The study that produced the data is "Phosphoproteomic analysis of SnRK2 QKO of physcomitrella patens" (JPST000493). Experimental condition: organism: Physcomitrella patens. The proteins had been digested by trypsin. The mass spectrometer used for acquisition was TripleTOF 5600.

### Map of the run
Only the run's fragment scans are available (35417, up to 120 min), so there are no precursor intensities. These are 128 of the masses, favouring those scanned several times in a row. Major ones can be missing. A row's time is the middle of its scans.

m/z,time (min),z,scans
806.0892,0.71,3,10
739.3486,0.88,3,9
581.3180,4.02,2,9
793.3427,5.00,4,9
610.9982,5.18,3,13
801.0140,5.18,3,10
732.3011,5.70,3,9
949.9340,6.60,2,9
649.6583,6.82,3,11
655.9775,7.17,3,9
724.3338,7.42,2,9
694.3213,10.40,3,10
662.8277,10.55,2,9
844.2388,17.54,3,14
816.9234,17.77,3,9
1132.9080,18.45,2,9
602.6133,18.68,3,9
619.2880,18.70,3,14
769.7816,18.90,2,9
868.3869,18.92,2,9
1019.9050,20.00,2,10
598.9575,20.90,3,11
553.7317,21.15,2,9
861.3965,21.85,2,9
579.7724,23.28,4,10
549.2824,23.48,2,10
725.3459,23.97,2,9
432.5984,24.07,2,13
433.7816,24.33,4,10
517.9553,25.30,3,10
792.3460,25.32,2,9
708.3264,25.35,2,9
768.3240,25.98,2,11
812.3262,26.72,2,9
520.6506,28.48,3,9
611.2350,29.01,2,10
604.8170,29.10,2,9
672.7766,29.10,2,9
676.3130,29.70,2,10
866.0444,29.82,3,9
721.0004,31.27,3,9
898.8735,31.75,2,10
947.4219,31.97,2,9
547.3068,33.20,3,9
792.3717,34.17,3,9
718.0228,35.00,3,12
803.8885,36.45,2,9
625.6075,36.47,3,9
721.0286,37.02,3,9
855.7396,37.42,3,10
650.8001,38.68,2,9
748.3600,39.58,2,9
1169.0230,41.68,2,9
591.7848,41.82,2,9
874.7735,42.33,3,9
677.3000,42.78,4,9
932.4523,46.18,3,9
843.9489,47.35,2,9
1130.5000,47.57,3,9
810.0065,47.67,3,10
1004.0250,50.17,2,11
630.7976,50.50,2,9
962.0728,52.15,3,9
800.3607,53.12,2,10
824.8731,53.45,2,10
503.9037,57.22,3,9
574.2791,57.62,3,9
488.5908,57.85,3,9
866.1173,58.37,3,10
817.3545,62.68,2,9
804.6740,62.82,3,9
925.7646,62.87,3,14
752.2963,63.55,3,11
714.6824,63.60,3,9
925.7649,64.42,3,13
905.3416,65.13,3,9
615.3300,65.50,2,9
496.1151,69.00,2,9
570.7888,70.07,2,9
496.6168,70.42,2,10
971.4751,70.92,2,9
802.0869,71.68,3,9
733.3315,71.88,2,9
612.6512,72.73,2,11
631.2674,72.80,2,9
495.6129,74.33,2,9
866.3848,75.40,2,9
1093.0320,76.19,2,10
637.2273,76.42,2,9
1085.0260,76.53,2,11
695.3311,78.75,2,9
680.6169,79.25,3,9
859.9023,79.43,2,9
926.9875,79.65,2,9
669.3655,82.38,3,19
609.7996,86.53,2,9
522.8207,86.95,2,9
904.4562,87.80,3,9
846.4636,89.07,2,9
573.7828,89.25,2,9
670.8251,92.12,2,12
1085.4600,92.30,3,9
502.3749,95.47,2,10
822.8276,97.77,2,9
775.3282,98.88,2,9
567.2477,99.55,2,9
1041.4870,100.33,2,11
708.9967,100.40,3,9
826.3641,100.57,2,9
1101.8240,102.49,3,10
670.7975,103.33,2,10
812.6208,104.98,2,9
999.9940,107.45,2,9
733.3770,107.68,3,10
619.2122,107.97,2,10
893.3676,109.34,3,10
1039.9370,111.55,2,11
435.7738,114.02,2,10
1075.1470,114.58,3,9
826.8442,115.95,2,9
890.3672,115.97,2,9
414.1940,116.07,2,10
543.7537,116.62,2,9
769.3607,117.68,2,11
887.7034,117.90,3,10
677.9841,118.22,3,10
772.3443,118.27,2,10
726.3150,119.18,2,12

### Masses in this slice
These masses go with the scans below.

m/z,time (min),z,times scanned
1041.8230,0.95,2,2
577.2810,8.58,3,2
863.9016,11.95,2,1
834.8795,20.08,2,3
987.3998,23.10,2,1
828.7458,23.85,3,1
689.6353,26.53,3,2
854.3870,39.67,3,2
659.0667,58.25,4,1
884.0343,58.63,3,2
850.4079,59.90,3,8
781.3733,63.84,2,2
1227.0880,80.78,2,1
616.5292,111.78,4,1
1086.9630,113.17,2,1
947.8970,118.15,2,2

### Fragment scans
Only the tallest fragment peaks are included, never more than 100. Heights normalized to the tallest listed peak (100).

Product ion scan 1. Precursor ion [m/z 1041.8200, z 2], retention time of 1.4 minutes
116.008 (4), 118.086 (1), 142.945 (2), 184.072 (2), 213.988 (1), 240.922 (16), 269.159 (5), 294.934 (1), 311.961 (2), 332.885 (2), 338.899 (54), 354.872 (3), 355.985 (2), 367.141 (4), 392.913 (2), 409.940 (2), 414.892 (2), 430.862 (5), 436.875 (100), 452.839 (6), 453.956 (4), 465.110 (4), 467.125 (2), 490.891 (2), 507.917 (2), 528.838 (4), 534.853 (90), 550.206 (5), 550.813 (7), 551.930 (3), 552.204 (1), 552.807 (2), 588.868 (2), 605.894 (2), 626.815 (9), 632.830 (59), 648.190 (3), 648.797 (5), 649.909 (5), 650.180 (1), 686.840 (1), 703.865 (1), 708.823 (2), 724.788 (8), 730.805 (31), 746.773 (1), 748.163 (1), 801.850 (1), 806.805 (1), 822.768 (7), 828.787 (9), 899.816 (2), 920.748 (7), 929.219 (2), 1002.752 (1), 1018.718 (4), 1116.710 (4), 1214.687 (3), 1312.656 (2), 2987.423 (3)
Fragment matches: -
Best hit: none found

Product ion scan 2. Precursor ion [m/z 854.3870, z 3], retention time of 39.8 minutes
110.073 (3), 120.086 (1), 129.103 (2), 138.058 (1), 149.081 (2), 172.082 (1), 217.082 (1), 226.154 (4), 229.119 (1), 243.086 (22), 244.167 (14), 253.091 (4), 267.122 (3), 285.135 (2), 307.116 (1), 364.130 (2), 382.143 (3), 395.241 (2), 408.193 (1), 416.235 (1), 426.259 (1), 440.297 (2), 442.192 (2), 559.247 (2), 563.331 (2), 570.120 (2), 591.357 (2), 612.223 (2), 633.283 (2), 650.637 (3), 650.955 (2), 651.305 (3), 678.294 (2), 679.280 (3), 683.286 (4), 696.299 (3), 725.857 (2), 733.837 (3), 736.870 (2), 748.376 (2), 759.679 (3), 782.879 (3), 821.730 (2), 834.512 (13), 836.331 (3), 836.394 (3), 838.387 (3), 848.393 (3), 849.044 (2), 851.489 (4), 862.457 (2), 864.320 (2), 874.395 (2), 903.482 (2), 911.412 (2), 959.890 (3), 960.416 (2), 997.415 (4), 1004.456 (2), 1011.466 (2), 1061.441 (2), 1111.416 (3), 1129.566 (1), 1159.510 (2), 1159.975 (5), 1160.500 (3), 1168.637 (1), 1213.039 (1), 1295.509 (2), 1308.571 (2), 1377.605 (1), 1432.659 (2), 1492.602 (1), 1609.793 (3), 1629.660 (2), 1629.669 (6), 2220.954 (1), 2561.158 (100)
Fragment matches: y2 244.17; y8 834.51; y10 1129.57; y13++ 725.86; y14++ 782.88; b2 253.09; b3 382.14; b6 696.30; b8 997.42; b11 1295.51; b14++ 864.32; b18++ 1061.44; b20++ 1159.51; y1-H2O 129.10; y2-H2O 226.15; y11-H3PO4 1168.64; b3-H2O 364.13; b6-H2O 678.29; b6-NH3 679.28; b14-H3PO4 1629.67; prec-H3PO4+++ 821.73; prec-H2O+++ 848.39; prec 2561.16; int PPLSPV 591.36; immonium H 110.07
Best hit: HDENSLWDNPSHQS[Phospho]PPLSPVPK
Probability: 90%

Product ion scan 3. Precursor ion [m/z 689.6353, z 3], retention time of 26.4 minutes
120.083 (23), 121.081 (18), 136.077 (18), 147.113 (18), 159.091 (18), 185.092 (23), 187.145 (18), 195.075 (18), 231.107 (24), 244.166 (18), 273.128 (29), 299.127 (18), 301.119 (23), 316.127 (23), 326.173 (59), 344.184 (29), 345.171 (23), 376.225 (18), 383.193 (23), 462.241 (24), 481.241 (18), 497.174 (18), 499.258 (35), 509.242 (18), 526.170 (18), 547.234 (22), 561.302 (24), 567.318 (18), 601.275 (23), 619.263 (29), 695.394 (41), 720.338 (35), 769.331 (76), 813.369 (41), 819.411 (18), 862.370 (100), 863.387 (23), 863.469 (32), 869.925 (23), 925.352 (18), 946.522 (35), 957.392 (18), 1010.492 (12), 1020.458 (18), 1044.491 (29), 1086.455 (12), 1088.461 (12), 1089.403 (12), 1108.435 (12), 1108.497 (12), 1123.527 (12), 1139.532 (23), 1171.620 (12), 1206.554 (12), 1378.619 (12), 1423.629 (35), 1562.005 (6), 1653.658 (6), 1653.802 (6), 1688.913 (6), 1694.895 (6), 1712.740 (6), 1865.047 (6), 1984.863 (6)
Fragment matches: y1 147.11; y4 499.26; y6 695.39; y7 862.37; y9 1108.50; y10++ 619.26; y11 1423.63; y12++ 769.33; b3 344.18; y3-NH3 345.17; y8-H3PO4 863.47; y9-H3PO4 1010.49; y9-CH4SO 1044.49; y10-H3PO4 1139.53; y12-H3PO4++ 720.34; y14-H3PO4++ 813.37; y15-H3PO4++ 869.93; b3-H2O 326.17; b4-H2O 383.19; b9-NH3 1089.40; immonium W 159.09
Best hit: ETLGENWEM[Oxidation]VS[Phospho]PVHQSK
Probability: 99%

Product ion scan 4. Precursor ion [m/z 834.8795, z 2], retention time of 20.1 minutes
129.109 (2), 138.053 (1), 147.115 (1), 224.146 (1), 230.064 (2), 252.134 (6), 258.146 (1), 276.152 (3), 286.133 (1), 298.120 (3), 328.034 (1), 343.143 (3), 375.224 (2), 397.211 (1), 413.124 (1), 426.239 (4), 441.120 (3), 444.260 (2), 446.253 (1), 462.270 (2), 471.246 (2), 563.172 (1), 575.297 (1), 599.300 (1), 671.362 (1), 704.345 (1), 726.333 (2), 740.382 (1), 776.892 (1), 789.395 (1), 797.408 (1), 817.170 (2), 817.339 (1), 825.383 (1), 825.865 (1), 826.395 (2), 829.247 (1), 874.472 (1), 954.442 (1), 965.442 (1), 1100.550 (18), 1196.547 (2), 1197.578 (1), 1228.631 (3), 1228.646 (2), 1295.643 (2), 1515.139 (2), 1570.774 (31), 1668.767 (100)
Fragment matches: y1 147.12; y2 276.15; y3 375.22; y4 446.25; y5 575.30; y6 704.35; y10 1100.55; y11 1228.65; y12++ 671.36; b2 328.03; b3 441.12; y2-H2O 258.15; b2-H3PO4 230.06; b3-H3PO4 343.14; b4-H3PO4 471.25; b11-H3PO4 1196.55; b12-H3PO4 1295.64; a3 413.12; prec-H2O++ 825.87
Best hit: S[Phospho]C[Carbamidomethyl]IKPEAVEEAVEK
Probability: 99%

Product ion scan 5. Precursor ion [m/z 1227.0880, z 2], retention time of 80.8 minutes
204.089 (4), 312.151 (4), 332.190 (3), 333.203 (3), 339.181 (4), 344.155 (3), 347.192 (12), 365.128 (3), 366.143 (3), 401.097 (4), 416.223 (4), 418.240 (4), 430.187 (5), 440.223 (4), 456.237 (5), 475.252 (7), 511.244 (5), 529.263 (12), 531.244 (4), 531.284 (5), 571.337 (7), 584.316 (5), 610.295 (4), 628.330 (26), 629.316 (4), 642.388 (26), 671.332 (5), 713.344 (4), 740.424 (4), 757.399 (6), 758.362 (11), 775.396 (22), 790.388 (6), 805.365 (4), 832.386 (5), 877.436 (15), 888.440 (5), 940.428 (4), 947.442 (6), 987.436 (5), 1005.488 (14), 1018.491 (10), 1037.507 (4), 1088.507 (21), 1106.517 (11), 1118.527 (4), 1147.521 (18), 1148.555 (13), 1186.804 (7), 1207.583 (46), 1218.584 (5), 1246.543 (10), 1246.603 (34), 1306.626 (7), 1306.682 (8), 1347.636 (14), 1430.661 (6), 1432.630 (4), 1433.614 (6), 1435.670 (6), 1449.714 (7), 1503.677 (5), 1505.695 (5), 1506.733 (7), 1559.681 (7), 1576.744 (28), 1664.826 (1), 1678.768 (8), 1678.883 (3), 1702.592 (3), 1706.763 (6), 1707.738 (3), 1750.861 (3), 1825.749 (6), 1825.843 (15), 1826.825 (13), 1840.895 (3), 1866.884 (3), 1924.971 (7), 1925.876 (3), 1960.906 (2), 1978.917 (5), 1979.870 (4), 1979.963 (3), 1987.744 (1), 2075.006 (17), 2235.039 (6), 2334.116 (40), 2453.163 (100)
Fragment matches: y3 347.19; y4 475.25; y7 790.39; y8 877.44; y10 1005.49; y11 1106.52; y12 1207.58; y13 1306.63; y14 1435.67; y15 1506.73; y17 1678.77; y18 1825.84; b4 430.19; b5 529.26; b6 628.33; b7 775.40; b9 947.44; b10 1018.49; b11 1147.52; b12 1246.60; b13 1347.64; b15 1505.70; b16 1576.74; b20 1978.92; b22 2235.04; b23 2334.12; y11-H2O 1088.51; b5-H2O 511.24; b7-H2O 757.40; b7-NH3 758.36; b14-H2O 1430.66; b20-H2O 1960.91; prec-NH3++ 1218.58; prec 2453.16
Best hit: ATEQVVFGDAEVTTGASSDLQQVT
Probability: 99%

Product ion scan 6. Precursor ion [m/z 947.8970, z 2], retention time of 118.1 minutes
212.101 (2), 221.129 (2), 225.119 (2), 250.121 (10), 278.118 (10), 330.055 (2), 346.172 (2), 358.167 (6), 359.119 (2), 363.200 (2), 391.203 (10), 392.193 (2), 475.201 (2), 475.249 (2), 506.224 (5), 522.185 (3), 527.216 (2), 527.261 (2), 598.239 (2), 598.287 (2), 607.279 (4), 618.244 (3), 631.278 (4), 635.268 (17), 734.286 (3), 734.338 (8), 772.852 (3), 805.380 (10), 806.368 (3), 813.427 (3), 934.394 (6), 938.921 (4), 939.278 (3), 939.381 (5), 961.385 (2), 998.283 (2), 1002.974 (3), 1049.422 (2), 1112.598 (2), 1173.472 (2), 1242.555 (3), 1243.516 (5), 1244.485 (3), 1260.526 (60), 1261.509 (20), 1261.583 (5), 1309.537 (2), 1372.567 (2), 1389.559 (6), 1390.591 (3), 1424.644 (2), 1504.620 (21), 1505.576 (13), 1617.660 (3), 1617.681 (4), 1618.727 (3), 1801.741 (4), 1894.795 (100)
Fragment matches: y6 734.34; y8 934.39; y9 1049.42; y12 1389.56; y13 1504.62; y14 1617.68; b2 278.12; b3 391.20; b4 506.22; b5 635.27; b8 961.39; b11 1260.53; y12-NH3 1372.57; b5-NH3 618.24; b11-NH3 1243.52; a2 250.12; a3 363.20; prec-NH3++ 939.38; prec 1894.80; int PN 212.10; int NDE 359.12
Best hit: NYIDEPNDEAVC[Carbamidomethyl]DANR
Probability: 99%

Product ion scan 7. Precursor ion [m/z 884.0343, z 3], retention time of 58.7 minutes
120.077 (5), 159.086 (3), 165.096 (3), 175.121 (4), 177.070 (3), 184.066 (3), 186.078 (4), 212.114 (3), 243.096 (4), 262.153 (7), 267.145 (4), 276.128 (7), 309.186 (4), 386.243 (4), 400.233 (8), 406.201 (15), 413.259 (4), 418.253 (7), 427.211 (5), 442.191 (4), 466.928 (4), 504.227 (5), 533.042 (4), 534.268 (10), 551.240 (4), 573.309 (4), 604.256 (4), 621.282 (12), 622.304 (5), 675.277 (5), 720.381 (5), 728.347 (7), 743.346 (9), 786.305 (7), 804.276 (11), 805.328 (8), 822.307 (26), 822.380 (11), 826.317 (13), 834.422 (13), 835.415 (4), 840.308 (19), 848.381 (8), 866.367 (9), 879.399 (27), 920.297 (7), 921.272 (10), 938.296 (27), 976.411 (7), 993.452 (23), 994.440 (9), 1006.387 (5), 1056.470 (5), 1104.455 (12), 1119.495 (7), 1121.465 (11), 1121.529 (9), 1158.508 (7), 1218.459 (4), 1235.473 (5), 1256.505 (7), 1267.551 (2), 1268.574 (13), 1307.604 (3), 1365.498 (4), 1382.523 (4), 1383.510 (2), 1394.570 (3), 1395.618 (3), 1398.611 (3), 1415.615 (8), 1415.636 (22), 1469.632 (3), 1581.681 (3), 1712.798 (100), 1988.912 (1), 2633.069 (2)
Fragment matches: y1 175.12; y2 262.15; y4 406.20; y5 534.27; y8 822.38; y9 879.40; y10 993.45; y12 1268.57; y13 1415.64; y16 1712.80; b8 938.30; b11 1235.47; b12 1382.52; y10-NH3 976.41; y11-NH3 1104.46; y13-NH3 1398.61; y16-NH3++ 848.38; b8-H2O 920.30; b8-NH3 921.27; b11-NH3 1218.46; b12-NH3 1365.50; int PSLFFQ 720.38
Best hit: TSSY[Phospho]GNTM[Oxidation]PSLFFQNGNSSQGSSR
Probability: 70%
Could also be: TS[Phospho]SYGNTM[Oxidation]PSLFFQNGNSSQGSSR, probability 5%; TSS[Phospho]YGNTM[Oxidation]PSLFFQNGNSSQGSSR, probability 5%
The fragments leave the site open.

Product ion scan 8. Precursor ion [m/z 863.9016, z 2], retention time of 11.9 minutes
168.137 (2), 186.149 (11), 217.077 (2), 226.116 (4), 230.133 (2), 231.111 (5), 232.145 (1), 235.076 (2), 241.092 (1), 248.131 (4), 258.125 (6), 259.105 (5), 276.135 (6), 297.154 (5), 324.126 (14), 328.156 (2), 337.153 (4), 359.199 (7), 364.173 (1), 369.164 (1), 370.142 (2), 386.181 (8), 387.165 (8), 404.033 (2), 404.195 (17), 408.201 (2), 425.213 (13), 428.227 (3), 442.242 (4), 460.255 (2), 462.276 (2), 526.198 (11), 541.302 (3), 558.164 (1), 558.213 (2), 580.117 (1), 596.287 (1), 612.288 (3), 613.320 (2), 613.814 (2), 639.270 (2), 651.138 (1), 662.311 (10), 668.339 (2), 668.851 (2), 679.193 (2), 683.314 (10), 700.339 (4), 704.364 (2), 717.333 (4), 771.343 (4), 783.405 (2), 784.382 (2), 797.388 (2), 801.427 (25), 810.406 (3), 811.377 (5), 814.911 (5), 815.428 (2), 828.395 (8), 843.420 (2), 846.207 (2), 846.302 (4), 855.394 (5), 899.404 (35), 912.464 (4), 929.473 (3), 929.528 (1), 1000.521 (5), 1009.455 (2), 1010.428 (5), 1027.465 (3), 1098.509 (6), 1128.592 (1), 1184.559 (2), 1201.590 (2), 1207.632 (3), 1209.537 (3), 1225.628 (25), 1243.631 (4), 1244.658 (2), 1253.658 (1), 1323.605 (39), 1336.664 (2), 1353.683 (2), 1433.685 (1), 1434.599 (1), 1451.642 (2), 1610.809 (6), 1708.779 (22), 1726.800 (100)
Fragment matches: y3 359.20; y4 526.20; y7 899.40; y8 1027.47; y9 1098.51; y11 1323.61; y11++ 662.31; y12 1451.64; b2 276.14; b3 404.20; b6 700.34; b7 828.40; b10 1201.59; y4-H3PO4 428.23; y5-H3PO4 541.30; y6-H3PO4 704.36; y7-H3PO4 801.43; y8-H3PO4 929.47; y8-H2O 1009.46; y8-NH3 1010.43; y9-H3PO4 1000.52; y10-H3PO4 1128.59; y10-NH3 1209.54; y11-H3PO4 1225.63; y11-H3PO4++ 613.32; y12-H3PO4 1353.68; y12-H2O 1433.69; y12-H2O++ 717.33; b2-H2O 258.13; b2-NH3 259.11; b3-H2O 386.18; b3-NH3 387.17; b5-NH3 612.29; b6-NH3 683.31; b7-NH3 811.38; b10-NH3 1184.56; prec-H3PO4++ 814.91; prec-NH3++ 855.39; prec 1726.80; int QP 226.12; int PQA 297.15; int QPQA 425.21
Best hit: QFQPQAQPYIS[Phospho]PSR
Probability: 98%

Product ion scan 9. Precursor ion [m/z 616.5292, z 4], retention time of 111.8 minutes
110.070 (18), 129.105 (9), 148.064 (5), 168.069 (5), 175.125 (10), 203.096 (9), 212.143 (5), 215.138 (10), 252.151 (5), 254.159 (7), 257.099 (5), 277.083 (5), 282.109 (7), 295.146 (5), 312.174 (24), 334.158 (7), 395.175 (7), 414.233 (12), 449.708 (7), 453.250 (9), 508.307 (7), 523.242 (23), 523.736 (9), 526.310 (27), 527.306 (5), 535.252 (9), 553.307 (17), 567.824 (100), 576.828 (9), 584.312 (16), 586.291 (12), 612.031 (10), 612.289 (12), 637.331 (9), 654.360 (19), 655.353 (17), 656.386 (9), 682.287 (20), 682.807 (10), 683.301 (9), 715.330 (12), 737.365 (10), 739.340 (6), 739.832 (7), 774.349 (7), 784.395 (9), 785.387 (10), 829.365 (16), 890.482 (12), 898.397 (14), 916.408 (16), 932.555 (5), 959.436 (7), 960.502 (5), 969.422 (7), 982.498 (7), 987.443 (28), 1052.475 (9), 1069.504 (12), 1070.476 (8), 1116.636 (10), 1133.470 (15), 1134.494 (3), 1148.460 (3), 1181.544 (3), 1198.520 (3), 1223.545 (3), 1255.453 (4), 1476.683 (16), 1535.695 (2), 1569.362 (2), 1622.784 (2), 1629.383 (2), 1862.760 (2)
Fragment matches: y2 312.17; y4 526.31; y5 655.35; y6 784.40; y8++ 523.74; y9 1133.47; y11++ 682.29; y12 1476.68; y13++ 774.35; b4 414.23; b6 586.29; b7 715.33; b8 829.37; b9 916.41; b10 987.44; y2-NH3 295.15; y4-H2O 508.31; y5-H2O 637.33; b5-H2O 453.25; b9-H2O 898.40; b10-H2O 969.42; prec-H2O++++ 612.03; immonium H 110.07
Best hit: KGDIGDENSALTESDM[Oxidation]EETLHR
Probability: 99%

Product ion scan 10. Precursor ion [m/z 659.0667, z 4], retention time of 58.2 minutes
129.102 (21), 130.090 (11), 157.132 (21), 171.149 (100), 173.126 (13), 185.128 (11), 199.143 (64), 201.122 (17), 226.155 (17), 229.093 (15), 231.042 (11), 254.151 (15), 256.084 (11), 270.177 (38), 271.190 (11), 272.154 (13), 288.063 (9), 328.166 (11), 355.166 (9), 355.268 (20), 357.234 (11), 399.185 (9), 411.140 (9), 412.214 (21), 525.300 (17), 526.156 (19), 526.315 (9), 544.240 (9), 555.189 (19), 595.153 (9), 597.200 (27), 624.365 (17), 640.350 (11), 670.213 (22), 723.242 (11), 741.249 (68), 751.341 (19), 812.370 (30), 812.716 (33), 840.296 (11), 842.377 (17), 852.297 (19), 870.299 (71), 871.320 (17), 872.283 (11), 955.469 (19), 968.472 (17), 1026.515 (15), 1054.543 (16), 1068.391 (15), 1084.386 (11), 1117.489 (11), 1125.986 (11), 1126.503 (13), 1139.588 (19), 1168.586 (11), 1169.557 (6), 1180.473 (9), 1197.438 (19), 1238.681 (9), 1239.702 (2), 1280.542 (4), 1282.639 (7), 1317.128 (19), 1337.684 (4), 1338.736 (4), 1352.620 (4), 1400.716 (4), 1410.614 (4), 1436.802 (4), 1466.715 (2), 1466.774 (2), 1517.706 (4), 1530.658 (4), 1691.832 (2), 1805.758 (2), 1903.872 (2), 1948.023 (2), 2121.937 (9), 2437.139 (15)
Fragment matches: y5 870.30; y8 1197.44; y18++ 1125.99; y20+++ 812.37; b2 199.14; b3 270.18; b14 1436.80; y1-H2O 129.10; y5-H2O 852.30; y18-NH3++ 1117.49; a2 171.15; int DPKA 412.21; int PKADL 525.30; int PKADLV 624.37
Best hit: VVAISIDDPKADLVNNVADC[Glutathione]EK
Probability: 35%

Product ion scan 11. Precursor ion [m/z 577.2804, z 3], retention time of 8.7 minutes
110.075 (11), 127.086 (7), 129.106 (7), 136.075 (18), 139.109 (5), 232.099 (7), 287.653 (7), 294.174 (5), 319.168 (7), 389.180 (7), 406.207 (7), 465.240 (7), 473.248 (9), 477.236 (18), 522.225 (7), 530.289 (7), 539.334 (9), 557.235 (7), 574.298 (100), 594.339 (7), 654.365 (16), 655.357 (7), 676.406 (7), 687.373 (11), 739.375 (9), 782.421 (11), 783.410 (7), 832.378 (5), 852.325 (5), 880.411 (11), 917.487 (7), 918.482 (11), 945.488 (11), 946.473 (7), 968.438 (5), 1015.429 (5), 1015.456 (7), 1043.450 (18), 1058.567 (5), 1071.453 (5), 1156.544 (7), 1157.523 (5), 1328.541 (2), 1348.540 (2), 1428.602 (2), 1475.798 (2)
Fragment matches: y3 319.17; y4 406.21; y5 477.24; y6 574.30; y6++ 287.65; y7 687.37; b8 1043.45; b8++ 522.23; b9 1156.54; y4-NH3 389.18; b5-H3PO4 539.33; b6-H3PO4 654.37; b7-H3PO4 782.42; b8-H3PO4 945.49; b8-H3PO4++ 473.25; b9-H3PO4 1058.57; a8 1015.46; immonium Y 136.08
Best hit: LSRIS[Phospho]DQYLPASGSR
Probability: 60%
Could also be: LS[Phospho]RISDQYLPASGSR, probability 40%
The fragments leave the site open.

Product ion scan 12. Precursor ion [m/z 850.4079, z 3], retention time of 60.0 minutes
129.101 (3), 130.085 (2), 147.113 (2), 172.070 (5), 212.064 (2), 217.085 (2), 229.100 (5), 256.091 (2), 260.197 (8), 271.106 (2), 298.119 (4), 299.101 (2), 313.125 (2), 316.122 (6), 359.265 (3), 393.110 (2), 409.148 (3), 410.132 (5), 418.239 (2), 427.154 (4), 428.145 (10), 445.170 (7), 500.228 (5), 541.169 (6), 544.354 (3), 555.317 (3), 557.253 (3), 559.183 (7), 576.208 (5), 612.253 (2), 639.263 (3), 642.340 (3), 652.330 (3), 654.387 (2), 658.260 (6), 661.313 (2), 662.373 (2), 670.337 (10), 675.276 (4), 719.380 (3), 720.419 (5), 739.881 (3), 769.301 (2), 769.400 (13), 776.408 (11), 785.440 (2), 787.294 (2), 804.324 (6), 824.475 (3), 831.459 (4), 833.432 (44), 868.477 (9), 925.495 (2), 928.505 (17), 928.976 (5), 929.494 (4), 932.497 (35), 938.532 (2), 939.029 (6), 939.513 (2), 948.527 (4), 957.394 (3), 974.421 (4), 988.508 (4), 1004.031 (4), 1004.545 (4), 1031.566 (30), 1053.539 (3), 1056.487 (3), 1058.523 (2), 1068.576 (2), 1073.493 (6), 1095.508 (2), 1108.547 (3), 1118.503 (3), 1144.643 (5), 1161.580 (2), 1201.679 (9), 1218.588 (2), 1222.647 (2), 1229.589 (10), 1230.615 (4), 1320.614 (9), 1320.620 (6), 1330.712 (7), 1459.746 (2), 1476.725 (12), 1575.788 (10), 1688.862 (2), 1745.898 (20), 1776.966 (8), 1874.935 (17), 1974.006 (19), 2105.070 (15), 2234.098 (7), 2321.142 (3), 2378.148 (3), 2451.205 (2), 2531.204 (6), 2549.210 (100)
Fragment matches: y1 147.11; y2 260.20; y3 359.27; y5 544.35; y8 831.46; y9 928.51; y10 1095.51; y12 1320.62; y13 1476.73; y14 1575.79; y15 1688.86; y16 1745.90; y17 1874.94; y18 1974.01; y19 2105.07; y20 2234.10; y21 2321.14; y22 2378.15; b2 172.07; b4 316.12; b5 445.17; b6 576.21; b7 675.28; b8 804.32; b10 974.42; b11 1073.49; b12 1229.59; y1-H2O 129.10; y1-NH3 130.09; y12-H3PO4 1222.65; y16-H3PO4++ 824.48; y17-H3PO4 1776.97; y17-H2O++ 928.98; y18-H3PO4++ 938.53; y19-H3PO4++ 1004.03; y20-H3PO4++ 1068.58; y20-H2O++ 1108.55; b3-NH3 212.06; b4-H2O 298.12; b4-NH3 299.10; b5-H2O 427.15; b5-NH3 428.15; b6-NH3 559.18; b7-NH3 658.26; b8-NH3 787.29; b10-NH3 957.39; prec 2549.21
Best hit: NGGSEMVEGLVRPQS[Phospho]PSAENAVLK
Probability: 99%

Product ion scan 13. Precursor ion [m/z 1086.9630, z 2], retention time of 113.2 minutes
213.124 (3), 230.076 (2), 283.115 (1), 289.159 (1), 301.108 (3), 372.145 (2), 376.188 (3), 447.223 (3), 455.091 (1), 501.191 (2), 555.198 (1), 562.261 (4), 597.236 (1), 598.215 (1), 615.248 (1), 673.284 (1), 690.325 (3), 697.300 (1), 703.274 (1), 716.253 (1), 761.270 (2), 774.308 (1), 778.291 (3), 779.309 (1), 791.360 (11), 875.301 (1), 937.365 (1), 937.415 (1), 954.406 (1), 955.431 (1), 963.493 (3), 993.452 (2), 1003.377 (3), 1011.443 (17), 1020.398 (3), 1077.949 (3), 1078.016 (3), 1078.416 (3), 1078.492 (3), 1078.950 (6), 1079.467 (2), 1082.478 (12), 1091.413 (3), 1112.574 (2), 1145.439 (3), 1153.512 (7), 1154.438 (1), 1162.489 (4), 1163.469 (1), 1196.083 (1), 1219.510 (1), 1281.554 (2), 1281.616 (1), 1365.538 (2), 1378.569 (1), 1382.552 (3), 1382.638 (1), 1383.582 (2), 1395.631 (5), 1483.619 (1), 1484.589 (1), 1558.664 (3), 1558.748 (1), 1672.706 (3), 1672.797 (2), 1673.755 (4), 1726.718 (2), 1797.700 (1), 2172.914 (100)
Fragment matches: y2 289.16; y3 376.19; y4 447.22; y5 562.26; y6 690.33; y7 791.36; y8 954.41; y9 1011.44; y10 1082.48; y11 1153.51; y12 1281.55; y13 1395.63; y14 1558.66; y15 1672.71; b2 230.08; b3 301.11; b4 372.15; b5 501.19; b6 615.25; b7 778.29; b9 1020.40; b10 1091.41; b11 1162.49; b12 1219.51; b13 1382.55; b14 1483.62; b16 1726.72; b17 1797.70; y6-NH3 673.28; y8-NH3 937.42; y9-H2O 993.45; y13-NH3 1378.57; b6-H2O 597.24; b6-NH3 598.22; b7-NH3 761.27; b8-NH3 875.30; b9-NH3 1003.38; b11-NH3 1145.44; b13-NH3 1365.54; prec-H2O++ 1077.95; prec 2172.91
Best hit: DNAAENYNQAAGYTQDASNR
Probability: 99%

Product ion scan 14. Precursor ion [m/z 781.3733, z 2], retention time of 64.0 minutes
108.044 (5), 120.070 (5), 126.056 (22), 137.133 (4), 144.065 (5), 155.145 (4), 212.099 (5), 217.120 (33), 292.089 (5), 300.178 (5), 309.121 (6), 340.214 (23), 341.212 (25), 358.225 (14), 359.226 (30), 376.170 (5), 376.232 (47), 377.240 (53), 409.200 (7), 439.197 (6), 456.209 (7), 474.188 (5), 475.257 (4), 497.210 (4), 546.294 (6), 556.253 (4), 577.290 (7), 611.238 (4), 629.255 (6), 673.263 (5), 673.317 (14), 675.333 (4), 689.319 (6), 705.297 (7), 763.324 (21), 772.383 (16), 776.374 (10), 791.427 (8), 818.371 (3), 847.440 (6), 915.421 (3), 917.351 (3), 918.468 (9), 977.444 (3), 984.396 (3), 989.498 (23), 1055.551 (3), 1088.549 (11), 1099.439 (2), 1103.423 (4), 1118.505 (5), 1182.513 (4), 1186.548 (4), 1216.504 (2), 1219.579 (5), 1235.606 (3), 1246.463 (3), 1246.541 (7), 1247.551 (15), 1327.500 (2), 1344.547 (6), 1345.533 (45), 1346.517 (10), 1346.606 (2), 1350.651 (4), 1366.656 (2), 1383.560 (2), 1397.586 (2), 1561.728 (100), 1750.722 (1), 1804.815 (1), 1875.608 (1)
Fragment matches: y5 475.26; y6 546.29; y7 675.33; y8 776.37; y10 918.47; y11 989.50; y12 1088.55; y13 1235.61; y14 1350.65; b2 212.10; b3-H2O 309.12; prec-H2O++ 772.38
Best hit: NPDFVAAATEAVGGDK
Probability: 90%

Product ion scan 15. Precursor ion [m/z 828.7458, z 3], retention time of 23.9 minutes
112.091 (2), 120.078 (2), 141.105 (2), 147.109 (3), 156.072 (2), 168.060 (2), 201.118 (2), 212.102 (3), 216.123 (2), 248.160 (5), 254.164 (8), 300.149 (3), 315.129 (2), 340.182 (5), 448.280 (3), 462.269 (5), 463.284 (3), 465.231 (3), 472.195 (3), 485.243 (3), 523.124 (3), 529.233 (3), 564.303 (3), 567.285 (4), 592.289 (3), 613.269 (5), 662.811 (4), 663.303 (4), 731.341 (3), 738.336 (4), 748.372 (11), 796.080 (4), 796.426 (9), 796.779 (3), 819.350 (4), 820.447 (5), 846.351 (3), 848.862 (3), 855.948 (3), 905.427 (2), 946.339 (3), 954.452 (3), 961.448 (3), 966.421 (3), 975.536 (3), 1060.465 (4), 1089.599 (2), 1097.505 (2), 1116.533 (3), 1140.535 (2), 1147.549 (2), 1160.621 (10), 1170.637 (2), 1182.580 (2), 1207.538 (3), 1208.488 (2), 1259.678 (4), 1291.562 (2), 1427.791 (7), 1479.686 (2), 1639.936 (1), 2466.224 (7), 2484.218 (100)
Fragment matches: y2 248.16; y4 448.28; y9 975.54; y10 1089.60; y11 1160.62; y12 1259.68; y14 1427.79; b2 254.16; b6++ 340.18; b7 846.35; b9++ 529.23; b11++ 613.27; b12++ 662.81; b18++ 954.45; b7-H3PO4 748.37; b11-H2O 1207.54; b17-H3PO4++ 855.95; prec-H3PO4+++ 796.08; prec 2484.22
Best hit: RPPRGDS[Phospho]PNPAVANGELVETVTK
Probability: 99%

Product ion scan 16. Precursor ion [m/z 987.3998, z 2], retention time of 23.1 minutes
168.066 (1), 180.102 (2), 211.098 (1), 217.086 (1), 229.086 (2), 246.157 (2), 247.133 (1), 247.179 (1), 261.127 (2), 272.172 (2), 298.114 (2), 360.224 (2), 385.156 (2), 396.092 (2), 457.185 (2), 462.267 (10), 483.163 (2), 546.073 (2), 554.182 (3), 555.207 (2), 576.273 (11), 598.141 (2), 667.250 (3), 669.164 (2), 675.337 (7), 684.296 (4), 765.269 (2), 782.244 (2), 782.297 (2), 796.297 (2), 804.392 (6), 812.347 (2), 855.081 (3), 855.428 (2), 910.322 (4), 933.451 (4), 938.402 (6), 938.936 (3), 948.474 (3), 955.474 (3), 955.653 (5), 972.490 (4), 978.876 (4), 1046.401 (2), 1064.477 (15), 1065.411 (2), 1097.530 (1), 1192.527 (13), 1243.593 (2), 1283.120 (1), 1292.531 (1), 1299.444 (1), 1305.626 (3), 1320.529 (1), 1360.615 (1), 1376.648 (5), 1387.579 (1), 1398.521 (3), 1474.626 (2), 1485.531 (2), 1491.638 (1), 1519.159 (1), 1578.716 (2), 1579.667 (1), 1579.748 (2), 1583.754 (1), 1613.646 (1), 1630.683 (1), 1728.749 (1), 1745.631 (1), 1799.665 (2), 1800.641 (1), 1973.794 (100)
Fragment matches: y2 246.16; y5 576.27; y6 675.34; y7 804.39; y9 1064.48; y10 1192.53; y11 1305.63; y12 1376.65; y14 1578.72; b3 396.09; b5 598.14; b8 910.32; b11 1299.44; b12 1398.52; b13 1485.53; b16 1799.67; y13-NH3 1474.63; b3-H3PO4 298.11; b7-H3PO4 684.30; b8-H3PO4 812.35; b13-H3PO4 1387.58; b15-H3PO4 1630.68; prec-H3PO4++ 938.40; prec-NH3++ 978.88; prec 1973.79
Best hit: NNS[Phospho]SDALQMEEVSNEAR
Probability: 98%

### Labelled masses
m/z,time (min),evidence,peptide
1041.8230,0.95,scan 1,unknown
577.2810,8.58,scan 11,LSRIS[Phospho]DQYLPASGSR (site uncertain)
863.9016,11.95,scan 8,QFQPQAQPYIS[Phospho]PSR
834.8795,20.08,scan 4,S[Phospho]C[Carbamidomethyl]IKPEAVEEAVEK
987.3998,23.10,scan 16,NNS[Phospho]SDALQMEEVSNEAR
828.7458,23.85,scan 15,RPPRGDS[Phospho]PNPAVANGELVETVTK
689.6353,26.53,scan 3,ETLGENWEM[Oxidation]VS[Phospho]PVHQSK
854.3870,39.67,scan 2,HDENSLWDNPSHQS[Phospho]PPLSPVPK
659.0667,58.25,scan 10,VVAISIDDPKADLVNNVADC[Glutathione]EK (only a guess)
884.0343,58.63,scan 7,TSSY[Phospho]GNTM[Oxidation]PSLFFQNGNSSQGSSR (site uncertain)
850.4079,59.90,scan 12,NGGSEMVEGLVRPQS[Phospho]PSAENAVLK
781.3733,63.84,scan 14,NPDFVAAATEAVGGDK
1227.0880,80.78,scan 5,ATEQVVFGDAEVTTGASSDLQQVT
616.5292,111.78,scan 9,KGDIGDENSALTESDM[Oxidation]EETLHR
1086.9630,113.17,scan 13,DNAAENYNQAAGYTQDASNR
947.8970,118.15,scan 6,NYIDEPNDEAVC[Carbamidomethyl]DANR